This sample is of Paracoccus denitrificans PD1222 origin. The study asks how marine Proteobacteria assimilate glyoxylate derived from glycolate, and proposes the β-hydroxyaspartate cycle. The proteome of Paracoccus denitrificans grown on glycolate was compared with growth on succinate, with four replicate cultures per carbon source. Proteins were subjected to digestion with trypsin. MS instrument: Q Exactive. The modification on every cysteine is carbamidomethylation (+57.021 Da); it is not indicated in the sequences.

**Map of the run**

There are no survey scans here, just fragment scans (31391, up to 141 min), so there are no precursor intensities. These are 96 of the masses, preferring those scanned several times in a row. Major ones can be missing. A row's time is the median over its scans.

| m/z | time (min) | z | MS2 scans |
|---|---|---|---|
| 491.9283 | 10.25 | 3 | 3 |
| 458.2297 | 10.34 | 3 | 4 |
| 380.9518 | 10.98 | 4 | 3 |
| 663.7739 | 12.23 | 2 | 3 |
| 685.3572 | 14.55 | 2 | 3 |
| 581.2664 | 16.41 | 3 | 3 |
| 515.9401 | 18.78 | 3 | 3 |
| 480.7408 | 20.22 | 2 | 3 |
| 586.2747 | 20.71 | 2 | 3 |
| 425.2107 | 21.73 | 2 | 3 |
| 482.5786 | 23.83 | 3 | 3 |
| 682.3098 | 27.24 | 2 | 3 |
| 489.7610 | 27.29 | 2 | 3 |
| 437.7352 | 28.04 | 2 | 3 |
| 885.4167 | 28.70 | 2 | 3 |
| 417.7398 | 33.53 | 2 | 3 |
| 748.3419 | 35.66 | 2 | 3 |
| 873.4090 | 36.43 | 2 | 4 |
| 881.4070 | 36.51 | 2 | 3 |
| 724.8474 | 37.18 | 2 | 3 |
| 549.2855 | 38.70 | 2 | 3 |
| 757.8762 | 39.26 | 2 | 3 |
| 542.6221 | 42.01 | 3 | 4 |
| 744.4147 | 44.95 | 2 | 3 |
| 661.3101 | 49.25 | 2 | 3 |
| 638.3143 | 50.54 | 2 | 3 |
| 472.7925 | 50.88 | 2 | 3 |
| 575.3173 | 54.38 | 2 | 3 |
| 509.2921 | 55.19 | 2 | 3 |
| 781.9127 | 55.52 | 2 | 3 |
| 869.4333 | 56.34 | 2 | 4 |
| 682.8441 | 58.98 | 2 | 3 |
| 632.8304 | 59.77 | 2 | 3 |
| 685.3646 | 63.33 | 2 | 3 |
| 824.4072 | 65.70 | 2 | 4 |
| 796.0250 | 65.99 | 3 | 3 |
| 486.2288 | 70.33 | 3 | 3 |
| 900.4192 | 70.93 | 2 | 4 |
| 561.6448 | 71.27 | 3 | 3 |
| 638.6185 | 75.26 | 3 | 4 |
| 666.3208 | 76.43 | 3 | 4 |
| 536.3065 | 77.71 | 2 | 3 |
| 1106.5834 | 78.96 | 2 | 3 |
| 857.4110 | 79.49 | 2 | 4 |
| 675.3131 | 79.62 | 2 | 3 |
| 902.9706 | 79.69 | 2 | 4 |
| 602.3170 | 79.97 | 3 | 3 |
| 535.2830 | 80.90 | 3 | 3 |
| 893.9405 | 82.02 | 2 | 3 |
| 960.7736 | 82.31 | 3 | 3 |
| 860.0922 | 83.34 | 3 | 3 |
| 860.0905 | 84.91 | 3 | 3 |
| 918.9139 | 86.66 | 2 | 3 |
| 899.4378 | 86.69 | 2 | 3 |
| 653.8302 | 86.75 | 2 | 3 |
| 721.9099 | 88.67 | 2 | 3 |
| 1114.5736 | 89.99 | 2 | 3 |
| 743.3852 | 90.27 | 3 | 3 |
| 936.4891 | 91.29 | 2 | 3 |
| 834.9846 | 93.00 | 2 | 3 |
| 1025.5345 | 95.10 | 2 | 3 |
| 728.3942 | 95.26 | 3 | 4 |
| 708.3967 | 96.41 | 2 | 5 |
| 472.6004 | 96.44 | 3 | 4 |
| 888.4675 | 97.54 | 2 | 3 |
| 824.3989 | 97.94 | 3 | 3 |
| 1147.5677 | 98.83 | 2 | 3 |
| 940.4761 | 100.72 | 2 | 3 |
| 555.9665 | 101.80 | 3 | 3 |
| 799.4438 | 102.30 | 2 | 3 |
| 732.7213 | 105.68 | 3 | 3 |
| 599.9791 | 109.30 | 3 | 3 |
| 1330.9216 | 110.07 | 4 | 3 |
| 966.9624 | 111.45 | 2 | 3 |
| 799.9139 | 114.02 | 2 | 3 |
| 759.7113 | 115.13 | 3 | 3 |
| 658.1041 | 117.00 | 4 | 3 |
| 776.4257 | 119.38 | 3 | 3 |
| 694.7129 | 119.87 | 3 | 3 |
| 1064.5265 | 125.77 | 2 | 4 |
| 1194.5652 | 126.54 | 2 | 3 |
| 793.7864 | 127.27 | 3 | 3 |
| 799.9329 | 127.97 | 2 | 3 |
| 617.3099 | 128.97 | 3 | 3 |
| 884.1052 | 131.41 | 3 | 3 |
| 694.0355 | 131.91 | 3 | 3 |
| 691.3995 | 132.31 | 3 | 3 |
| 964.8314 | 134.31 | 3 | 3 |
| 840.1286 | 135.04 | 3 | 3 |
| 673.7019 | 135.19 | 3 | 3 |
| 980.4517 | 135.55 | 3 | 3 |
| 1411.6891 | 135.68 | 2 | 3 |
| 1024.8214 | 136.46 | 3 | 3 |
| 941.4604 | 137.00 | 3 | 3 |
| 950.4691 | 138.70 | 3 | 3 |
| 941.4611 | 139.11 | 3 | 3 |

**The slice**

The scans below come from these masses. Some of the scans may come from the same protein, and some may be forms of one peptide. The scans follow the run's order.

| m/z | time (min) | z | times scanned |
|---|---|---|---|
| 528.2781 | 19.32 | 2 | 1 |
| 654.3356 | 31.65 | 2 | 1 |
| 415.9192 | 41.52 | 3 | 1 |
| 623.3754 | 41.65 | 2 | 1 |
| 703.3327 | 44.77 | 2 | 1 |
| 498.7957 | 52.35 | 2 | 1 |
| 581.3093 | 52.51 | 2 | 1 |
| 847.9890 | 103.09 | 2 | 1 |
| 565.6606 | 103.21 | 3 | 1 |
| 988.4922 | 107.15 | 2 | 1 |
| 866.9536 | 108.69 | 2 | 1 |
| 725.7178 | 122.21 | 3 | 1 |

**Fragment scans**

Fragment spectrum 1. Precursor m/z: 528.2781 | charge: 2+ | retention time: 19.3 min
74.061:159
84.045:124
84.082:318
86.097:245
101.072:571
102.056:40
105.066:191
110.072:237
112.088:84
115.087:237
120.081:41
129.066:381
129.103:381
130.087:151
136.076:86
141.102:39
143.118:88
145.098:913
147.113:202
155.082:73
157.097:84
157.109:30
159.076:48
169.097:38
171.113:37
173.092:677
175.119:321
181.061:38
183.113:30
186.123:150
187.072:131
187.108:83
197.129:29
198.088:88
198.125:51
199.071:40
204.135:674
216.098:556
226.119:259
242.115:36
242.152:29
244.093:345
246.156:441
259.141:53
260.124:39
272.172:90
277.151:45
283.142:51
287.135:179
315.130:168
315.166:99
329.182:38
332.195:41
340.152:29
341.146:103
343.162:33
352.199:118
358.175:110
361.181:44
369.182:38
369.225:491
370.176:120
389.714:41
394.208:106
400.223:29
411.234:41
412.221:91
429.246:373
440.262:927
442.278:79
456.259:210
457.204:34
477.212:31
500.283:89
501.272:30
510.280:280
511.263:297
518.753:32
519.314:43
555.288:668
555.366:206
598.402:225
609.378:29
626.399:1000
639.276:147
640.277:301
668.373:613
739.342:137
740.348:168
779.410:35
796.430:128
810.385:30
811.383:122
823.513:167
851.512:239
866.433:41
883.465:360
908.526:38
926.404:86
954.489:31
Peptide matches:
#1 TASQLDAPPR: very high
From: Inositol monophosphatase (Pden_2688, A1B5I1)
Labelled peaks: a1 74.061, imm. Q-NH3 84.045, imm. L/I 86.097, imm. Q 101.072, imm. R-NH3 112.088, a2 145.098, b2-H2O 155.082, y1-H2O 157.109, b2 173.092, y1 175.119, b3-H2O 242.115, b3 260.124, y2 272.172, internal ASQ 287.135, internal SQL 329.182, y3-NH3 352.199, y3 369.225, b4-H2O 370.176, y7-H2O²⁺ 389.714, internal ASQL 400.223, y4 440.262, b5 501.272, y5 555.288, y6 668.373, y7-NH3 779.410, y7 796.430, y8-NH3 866.433, y8 883.465
Probably mixed in: GADAVYDDAR, charge 2, m/z 526.74; its peaks: b2 129.066, b3 244.093, y2 246.156, b4 315.130, y3 361.181, y5 639.276

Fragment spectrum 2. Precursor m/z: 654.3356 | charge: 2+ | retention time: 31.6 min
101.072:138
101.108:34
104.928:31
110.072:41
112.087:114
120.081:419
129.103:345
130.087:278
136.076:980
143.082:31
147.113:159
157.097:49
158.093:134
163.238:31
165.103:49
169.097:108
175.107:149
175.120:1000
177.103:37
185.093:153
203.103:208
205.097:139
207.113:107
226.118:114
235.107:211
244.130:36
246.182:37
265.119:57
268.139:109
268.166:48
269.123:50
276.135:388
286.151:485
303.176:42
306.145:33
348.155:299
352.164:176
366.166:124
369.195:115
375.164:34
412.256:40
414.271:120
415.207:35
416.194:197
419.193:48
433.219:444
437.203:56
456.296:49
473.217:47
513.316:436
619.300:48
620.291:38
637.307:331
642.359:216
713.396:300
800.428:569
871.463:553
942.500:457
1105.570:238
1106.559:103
Peptide matches:
#1 TTYAASAEGPALR: very high
From: Inositol monophosphatase (Pden_2688, A1B5I1)
Labelled peaks: imm. R-NH3 112.087, imm. Y 136.076, internal AA 143.082, y1-NH3 158.093, internal PA 169.097, a2 175.107, y1 175.120, b2-H2O 185.093, b2 203.103, internal YA-CO 207.113, internal GPA 226.118, internal YA 235.107, internal TY 265.119, internal YAA 306.145, b3-H2O 348.155, b3 366.166, b4-H2O 419.193, b4 437.203, y4 456.296, y5 513.316, y6 642.359, y7 713.396, y8 800.428, y9 871.463, y10 942.500, y11 1105.570

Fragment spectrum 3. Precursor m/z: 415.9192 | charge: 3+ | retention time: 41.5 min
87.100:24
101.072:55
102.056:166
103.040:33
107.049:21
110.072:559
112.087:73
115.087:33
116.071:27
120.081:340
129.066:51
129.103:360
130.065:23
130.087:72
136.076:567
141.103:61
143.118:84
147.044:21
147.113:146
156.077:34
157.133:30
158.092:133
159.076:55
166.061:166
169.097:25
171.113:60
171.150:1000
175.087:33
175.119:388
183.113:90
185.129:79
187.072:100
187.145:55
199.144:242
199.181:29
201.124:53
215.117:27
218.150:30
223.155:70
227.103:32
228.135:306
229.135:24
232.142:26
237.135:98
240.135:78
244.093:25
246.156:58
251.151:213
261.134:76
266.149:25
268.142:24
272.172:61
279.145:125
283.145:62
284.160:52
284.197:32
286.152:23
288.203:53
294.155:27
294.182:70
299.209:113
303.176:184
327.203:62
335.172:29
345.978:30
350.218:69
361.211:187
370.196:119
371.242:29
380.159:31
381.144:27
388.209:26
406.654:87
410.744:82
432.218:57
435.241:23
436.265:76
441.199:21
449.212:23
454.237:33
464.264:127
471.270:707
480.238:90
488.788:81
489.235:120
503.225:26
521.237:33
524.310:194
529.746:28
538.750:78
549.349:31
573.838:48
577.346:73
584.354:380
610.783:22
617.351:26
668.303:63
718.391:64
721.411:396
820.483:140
Peptide matches:
#1 VVAGVVHLPAQR: very high
From: Inositol monophosphatase (Pden_2688, A1B5I1)
Labelled peaks: imm. Q 101.072, imm. H 110.072, imm. R-NH3 112.087, internal AG 129.066, internal PA-CO 141.103, internal VA-CO 143.118, y1-NH3 158.092, internal PA 169.097, internal VA 171.113, a2 171.150, y1 175.119, b2 199.144, internal HL-CO 223.155, internal VAG 228.135, internal VH 237.135, internal HL 251.151, y2-NH3 286.152, a4 299.209, y2 303.176, b4 327.203, internal VHL 350.218, y6²⁺ 361.211, y7²⁺ 410.744, y4-NH3 454.237, y4 471.270, y9²⁺ 488.788, y10²⁺ 524.310, y11²⁺ 573.838, y5 584.354, y6 721.411, y7 820.483

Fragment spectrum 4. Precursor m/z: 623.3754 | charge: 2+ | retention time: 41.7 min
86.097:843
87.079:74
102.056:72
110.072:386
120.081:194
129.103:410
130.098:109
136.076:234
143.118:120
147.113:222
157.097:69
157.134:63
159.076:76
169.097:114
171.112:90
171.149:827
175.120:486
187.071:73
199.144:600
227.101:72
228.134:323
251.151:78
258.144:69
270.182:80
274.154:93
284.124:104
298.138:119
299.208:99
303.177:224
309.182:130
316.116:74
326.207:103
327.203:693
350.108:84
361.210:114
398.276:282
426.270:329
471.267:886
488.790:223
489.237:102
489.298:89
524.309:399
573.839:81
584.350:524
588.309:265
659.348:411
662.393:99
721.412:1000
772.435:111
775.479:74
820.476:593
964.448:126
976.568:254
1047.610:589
The same neutral mass as scan 3, at another charge and at about the same time. Recurring here: scan 3's y4, y5, y6, y6²⁺, y7, y9²⁺, y10²⁺ and y11²⁺.
Peptide matches:
#1 VVAGVVHLPAQR: very high
From: Inositol monophosphatase (Pden_2688, A1B5I1)
Labelled peaks: imm. L/I 86.097, imm. H 110.072, internal GV-CO 129.103, internal VA-CO 143.118, internal GV 157.097, internal PA 169.097, internal VA 171.112, a2 171.149, y1 175.120, b2 199.144, internal VAG 228.134, internal HL 251.151, b3 270.182, a4 299.208, y2 303.177, b4 327.203, y6²⁺ 361.210, a5 398.276, b5 426.270, y4 471.267, y9²⁺ 488.790, y10²⁺ 524.309, y11²⁺ 573.839, y5 584.350, b7 662.393, y6 721.412, b8 775.479, y7 820.476, y9 976.568, y10 1047.610

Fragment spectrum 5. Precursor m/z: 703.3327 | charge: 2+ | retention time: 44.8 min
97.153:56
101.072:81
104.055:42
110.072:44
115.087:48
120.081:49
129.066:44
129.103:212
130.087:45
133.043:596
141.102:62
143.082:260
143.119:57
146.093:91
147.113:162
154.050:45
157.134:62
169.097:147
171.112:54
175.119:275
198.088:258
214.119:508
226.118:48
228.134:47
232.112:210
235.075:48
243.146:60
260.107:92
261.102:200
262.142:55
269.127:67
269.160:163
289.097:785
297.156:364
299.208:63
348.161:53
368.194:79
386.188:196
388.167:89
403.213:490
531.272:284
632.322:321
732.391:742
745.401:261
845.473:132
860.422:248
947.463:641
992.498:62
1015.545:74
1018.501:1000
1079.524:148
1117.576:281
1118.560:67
Peptide matches:
#1 AGCVASDLTGAPMR: very high
From: Inositol monophosphatase (Pden_2688, A1B5I1)
Labelled peaks: a2 101.072, imm. M 104.055, b2 129.066, imm. C(cam) 133.043, internal AP-CO 141.102, internal VA-CO 143.119, internal AP 169.097, internal VA 171.112, y1 175.119, internal GAP 226.118, internal CV-CO 232.112, internal CV 260.107, a3 261.102, b3 289.097, y3-NH3 386.188, b4 388.167, y3 403.213, y5 531.272, y6 632.322, y7 745.401, y8 860.422, y9 947.463, y10 1018.501, y11 1117.576

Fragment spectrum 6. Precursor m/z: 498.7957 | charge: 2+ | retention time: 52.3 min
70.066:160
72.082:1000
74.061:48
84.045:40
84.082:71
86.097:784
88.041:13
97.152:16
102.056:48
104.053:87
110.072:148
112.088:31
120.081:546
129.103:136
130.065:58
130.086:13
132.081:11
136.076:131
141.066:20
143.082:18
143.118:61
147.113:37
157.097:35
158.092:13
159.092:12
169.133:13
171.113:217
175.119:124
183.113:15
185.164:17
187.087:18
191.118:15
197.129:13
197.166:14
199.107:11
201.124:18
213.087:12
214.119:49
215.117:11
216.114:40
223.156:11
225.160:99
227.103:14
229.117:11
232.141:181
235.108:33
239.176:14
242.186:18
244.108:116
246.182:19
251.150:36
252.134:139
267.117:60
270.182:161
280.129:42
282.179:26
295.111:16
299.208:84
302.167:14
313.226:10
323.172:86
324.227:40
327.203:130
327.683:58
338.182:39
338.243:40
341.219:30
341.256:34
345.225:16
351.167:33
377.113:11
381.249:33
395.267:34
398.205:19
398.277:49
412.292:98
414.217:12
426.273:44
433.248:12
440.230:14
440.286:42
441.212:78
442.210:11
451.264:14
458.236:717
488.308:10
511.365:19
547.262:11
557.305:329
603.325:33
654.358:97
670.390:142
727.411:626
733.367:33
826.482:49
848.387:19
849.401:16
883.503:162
Peptide matches:
#1 LGVGLVPEGR: very high
From: Amino acid/amide ABC transporter ATP-binding protein 2, HAAT family (Pden_5099, A1BCB5)
Labelled peaks: imm. P 70.066, imm. V 72.082, imm. E-H2O 84.045, imm. L/I 86.097, imm. E 102.056, imm. R-NH3 112.088, internal GV-CO 129.103, a2 143.118, internal GV 157.097, y1-NH3 158.092, internal VP-CO 169.133, b2 171.113, y1 175.119, internal VP 197.129, internal PE-CO 199.107, internal GVG 214.119, y2-NH3 215.117, internal PE 227.103, y2 232.141, a3 242.186, b3 270.182, a4 299.208, b4 327.203, a5 412.292, y9-H2O²⁺ 433.248, y4-H2O 440.230, b5 440.286, y4-NH3 441.212, y4 458.236, y5 557.305, y6 670.390, y7 727.411, y8 826.482, y9 883.503

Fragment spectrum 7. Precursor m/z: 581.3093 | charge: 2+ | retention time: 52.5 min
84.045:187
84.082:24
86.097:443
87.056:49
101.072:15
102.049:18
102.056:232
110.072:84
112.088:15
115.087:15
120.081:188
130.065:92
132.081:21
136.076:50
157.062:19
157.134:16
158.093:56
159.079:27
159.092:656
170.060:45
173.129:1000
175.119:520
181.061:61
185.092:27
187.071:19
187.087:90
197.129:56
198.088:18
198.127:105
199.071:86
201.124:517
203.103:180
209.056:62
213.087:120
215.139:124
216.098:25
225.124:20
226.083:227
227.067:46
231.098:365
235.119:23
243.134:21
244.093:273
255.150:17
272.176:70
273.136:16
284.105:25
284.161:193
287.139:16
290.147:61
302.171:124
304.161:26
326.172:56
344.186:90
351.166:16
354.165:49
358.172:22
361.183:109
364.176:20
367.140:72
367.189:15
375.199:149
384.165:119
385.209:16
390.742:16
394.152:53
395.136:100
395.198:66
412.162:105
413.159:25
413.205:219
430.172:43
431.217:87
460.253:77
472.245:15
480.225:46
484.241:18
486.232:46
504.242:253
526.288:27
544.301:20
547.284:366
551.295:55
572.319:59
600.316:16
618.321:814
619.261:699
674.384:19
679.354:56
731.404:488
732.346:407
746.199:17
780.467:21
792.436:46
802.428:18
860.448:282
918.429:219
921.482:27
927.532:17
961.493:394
Peptide matches:
#1 SLTEIASVADR: very high
From: Amino acid/amide ABC transporter ATP-binding protein 2, HAAT family (Pden_5099, A1BCB5)
Labelled peaks: imm. E-H2O 84.045, imm. L/I 86.097, imm. E 102.056, imm. R-NH3 112.088, y1-NH3 158.093, a2 173.129, y1 175.119, internal AD 187.071, internal LT-H2O 197.129, b2 201.124, internal TE-CO 203.103, internal TE-H2O 213.087, internal LT 215.139, internal EI-H2O 225.124, internal TE 231.098, internal EI 243.134, b3-H2O 284.161, y2 290.147, b3 302.171, y3 361.183, b4-H2O 413.205, b4 431.217, y4 460.253, y9-H2O²⁺ 472.245, b5-H2O 526.288, b5 544.301, y5 547.284, y6-H2O 600.316, y6 618.321, y7 731.404, y8 860.448, y9 961.493
Probably mixed in: ENWLDEAER, charge 2, m/z 581.26; its peaks: b2 244.093, y2 304.161, y3 375.199, b3 430.172, y4 504.242, y7 918.429

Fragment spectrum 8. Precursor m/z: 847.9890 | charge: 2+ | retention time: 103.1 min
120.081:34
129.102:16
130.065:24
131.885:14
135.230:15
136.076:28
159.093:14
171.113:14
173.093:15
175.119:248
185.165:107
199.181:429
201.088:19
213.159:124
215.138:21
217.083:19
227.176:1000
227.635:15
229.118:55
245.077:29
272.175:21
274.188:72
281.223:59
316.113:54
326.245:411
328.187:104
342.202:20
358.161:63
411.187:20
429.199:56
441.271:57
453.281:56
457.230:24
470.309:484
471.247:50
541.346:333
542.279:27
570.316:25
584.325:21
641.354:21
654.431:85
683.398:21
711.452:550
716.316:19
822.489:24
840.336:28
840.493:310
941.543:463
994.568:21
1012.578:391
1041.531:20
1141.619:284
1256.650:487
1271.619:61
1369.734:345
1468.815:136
Peptide matches:
#1 LLVLDEATEGLAPVVR: very high
From: Amino acid/amide ABC transporter ATP-binding protein 2, HAAT family (Pden_5099, A1BCB5)
Labelled peaks: internal GL 171.113, internal AT 173.093, y1 175.119, internal LV-CO 185.165, a2 199.181, internal EA 201.088, internal LV 213.159, internal DE-CO 217.083, b2 227.176, internal LD 229.118, internal DE 245.077, y2 274.188, internal DEA 316.113, b3 326.245, internal VLD 328.187, internal LDE 358.161, internal LDEA 429.199, internal LVLD 441.271, y4-NH3 453.281, internal VLDE 457.230, y4 470.309, y5 541.346, y6 654.431, b6 683.398, y7 711.452, y8-H2O 822.489, y8 840.493, y9 941.543, y10-H2O 994.568, y10 1012.578, y11 1141.619, y12 1256.650, y13 1369.734, y14 1468.815

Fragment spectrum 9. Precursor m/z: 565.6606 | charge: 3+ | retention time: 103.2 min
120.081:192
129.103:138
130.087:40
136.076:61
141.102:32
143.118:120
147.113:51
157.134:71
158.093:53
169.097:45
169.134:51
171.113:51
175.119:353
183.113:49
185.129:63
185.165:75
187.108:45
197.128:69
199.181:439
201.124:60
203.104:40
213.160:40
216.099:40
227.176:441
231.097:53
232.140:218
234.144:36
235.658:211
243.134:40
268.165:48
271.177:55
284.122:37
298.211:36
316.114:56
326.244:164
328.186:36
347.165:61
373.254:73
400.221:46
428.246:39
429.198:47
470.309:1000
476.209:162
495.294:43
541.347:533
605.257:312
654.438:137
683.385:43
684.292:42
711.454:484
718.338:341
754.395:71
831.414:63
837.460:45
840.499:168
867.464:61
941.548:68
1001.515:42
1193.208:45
Same neutral mass as scan 8, at another charge and at about the same time. Recurring here: that scan's b3, y1, y4, y5, y6, y7, y8 and y9.
Peptide matches:
#1 LLVLDEATEGLAPVVR: very high
From: Amino acid/amide ABC transporter ATP-binding protein 2, HAAT family (Pden_5099, A1BCB5)
Labelled peaks: internal GL-CO 143.118, internal LA-CO 157.134, y1-NH3 158.093, internal PV-CO 169.134, internal GL 171.113, y1 175.119, internal LA 185.129, internal LV-CO 185.165, internal PV 197.128, a2 199.181, internal TE-CO 203.104, internal LV 213.160, b2 227.176, internal TE 231.097, y4²⁺ 235.658, y5²⁺ 271.177, internal DEA 316.114, b3 326.244, internal VLD 328.186, y3 373.254, internal LDEA 429.198, y4 470.309, y5 541.347, y6 654.438, y7 711.454, b8-H2O 837.460, y8 840.499, y9 941.548
Probably mixed in: APVAGVAMGLILEEDGR, charge 3, m/z 566.63; its peaks: b2 169.097, y2 232.140, b3 268.165, y3 347.165, y4 476.209, b6 495.294, y5 605.257, y6 718.338, b9 754.395

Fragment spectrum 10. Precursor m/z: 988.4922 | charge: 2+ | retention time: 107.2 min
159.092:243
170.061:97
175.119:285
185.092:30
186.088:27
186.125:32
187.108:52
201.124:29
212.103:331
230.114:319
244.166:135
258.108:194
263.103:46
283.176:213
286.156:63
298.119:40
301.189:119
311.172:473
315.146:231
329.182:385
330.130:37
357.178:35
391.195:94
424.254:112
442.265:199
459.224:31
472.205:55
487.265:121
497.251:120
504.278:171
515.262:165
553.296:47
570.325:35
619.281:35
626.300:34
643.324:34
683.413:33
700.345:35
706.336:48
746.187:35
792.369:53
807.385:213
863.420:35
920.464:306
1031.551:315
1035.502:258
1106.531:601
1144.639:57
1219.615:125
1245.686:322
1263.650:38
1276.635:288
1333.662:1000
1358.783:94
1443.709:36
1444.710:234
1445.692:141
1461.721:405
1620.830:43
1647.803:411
Peptide matches:
#1 GATVWQGGIADLTSDLTDR: very high
From: Amino acid/amide ABC transporter ATP-binding protein 2, HAAT family (Pden_5099, A1BCB5)
Labelled peaks: imm. W 159.092, y1 175.119, internal QG 186.088, internal TV 201.124, b3-H2O 212.103, b3 230.114, internal VW 286.156, a4 301.189, b4-H2O 311.172, internal WQ 315.146, b4 329.182, internal GIAD 357.178, y3 391.195, a5 487.265, b5-H2O 497.251, y4 504.278, b5 515.262, b6-NH3 626.300, b6 643.324, b7 700.345, y6 706.336, y7 807.385, y8 920.464, y9 1035.502, y10 1106.531, y11 1219.615, y12 1276.635, y13 1333.662, y14-H2O 1443.709, y14-NH3 1444.710, y14 1461.721, y15 1647.803

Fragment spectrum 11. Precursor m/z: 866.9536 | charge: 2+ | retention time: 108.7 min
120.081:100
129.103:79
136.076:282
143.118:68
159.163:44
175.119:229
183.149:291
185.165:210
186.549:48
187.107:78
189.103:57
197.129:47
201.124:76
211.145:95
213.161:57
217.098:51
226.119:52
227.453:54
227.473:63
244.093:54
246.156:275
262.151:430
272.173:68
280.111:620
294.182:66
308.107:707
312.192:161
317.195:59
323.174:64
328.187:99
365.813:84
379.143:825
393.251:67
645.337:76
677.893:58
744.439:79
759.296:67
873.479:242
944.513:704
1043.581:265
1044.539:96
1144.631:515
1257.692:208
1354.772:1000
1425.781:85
Peptide matches:
#1 CFAPLTVAENLTVAAR: very high
From: Amino acid/amide ABC transporter ATP-binding protein 2, HAAT family (Pden_5099, A1BCB5)
Labelled peaks: imm. F 120.081, y1 175.119, internal PL-CO 183.149, internal TV 201.124, internal PL 211.145, internal EN 244.093, y2 246.156, a2 280.111, internal PLT-H2O 294.182, b2 308.107, internal PLT 312.192, y3 317.195, b3 379.143, y13²⁺ 677.893, y7 744.439, y8 873.479, y9 944.513, y10 1043.581, y11 1144.631, y13 1354.772

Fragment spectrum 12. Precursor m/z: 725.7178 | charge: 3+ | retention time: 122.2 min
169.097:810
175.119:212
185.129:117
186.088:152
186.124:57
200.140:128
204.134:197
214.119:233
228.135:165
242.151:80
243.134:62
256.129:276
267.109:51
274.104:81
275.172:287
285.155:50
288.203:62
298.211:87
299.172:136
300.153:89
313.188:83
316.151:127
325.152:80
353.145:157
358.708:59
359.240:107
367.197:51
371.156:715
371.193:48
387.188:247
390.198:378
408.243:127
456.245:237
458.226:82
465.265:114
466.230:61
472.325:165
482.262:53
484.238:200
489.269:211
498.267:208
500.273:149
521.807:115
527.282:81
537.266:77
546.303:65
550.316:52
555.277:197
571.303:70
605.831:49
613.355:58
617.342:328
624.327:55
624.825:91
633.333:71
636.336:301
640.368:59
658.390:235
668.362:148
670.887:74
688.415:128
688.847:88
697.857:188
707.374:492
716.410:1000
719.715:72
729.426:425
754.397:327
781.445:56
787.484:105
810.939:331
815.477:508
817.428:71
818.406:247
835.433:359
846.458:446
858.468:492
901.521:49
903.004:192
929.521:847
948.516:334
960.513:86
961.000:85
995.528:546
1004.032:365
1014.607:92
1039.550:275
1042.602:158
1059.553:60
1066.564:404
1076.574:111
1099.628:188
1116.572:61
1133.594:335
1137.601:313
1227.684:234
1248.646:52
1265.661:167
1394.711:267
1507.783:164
Peptide matches:
#1 PASDLALLEQAAHEAGEIALR: very high
From: Inositol monophosphatase (Pden_2688, A1B5I1)
Labelled peaks: b2 169.097, y1 175.119, internal LA 185.129, a3 228.135, internal LE 243.134, b3 256.129, internal HE 267.109, internal ASD 274.104, y2 288.203, internal LAL 298.211, internal DLA 300.153, internal SDL 316.151, b4-H2O 353.145, y3 359.240, b4 371.156, internal LEQ 371.193, internal ASDL 387.188, a5 456.245, b5-H2O 466.230, y4 472.325, b5 484.238, y9²⁺ 498.267, a6 527.282, b6-H2O 537.266, b6 555.277, y12-H2O²⁺ 624.327, y12-NH3²⁺ 624.825, y12²⁺ 633.333, a7 640.368, y6 658.390, b7 668.362, y13-H2O²⁺ 688.847, y13²⁺ 697.857, parent-H2O³⁺ 719.715, y7 729.426, y14²⁺ 754.397, b8 781.445, y15²⁺ 810.939, y16²⁺ 846.458, y8 858.468, y17²⁺ 903.004, y18²⁺ 960.513, y9 995.528, y19²⁺ 1004.032, y20²⁺ 1039.550, y10 1066.564, y11 1137.601, y12 1265.661, y13 1394.711, y14 1507.783

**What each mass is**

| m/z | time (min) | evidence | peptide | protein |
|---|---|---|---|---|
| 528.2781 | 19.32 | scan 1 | TASQLDAPPR | Inositol monophosphatase (A1B5I1) |
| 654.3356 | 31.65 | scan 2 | TTYAASAEGPALR | Inositol monophosphatase (A1B5I1) |
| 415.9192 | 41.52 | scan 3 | VVAGVVHLPAQR | Inositol monophosphatase (A1B5I1) |
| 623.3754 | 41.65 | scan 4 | VVAGVVHLPAQR | Inositol monophosphatase (A1B5I1) |
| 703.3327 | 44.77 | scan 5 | AGCVASDLTGAPMR | Inositol monophosphatase (A1B5I1) |
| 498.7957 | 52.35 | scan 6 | LGVGLVPEGR | Amino acid/amide ABC transporter ATP-binding protein 2, HAAT family (A1BCB5) |
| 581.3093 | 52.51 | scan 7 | SLTEIASVADR | Amino acid/amide ABC transporter ATP-binding protein 2, HAAT family (A1BCB5) |
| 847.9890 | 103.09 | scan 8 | LLVLDEATEGLAPVVR | Amino acid/amide ABC transporter ATP-binding protein 2, HAAT family (A1BCB5) |
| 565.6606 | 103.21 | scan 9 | LLVLDEATEGLAPVVR | Amino acid/amide ABC transporter ATP-binding protein 2, HAAT family (A1BCB5) |
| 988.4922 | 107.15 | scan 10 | GATVWQGGIADLTSDLTDR | Amino acid/amide ABC transporter ATP-binding protein 2, HAAT family (A1BCB5) |
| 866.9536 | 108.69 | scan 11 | CFAPLTVAENLTVAAR | Amino acid/amide ABC transporter ATP-binding protein 2, HAAT family (A1BCB5) |
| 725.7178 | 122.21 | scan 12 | PASDLALLEQAAHEAGEIALR | Inositol monophosphatase (A1B5I1) |

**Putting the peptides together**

- Scans 1, 2, 3, 4, 5 and 12: 5 peptides of Inositol monophosphatase (Pden_2688, A1B5I1). These scans cover residues 2-22, 112-136, 216-229 and 262-271 of its 273 residues.
- Scans 6, 7, 8, 9, 10 and 11: 5 peptides of Amino acid/amide ABC transporter ATP-binding protein 2, HAAT family (Pden_5099, A1BCB5). These scans cover residues 79-88, 90-105, 152-167, 190-200 and 207-225 of its 229 residues.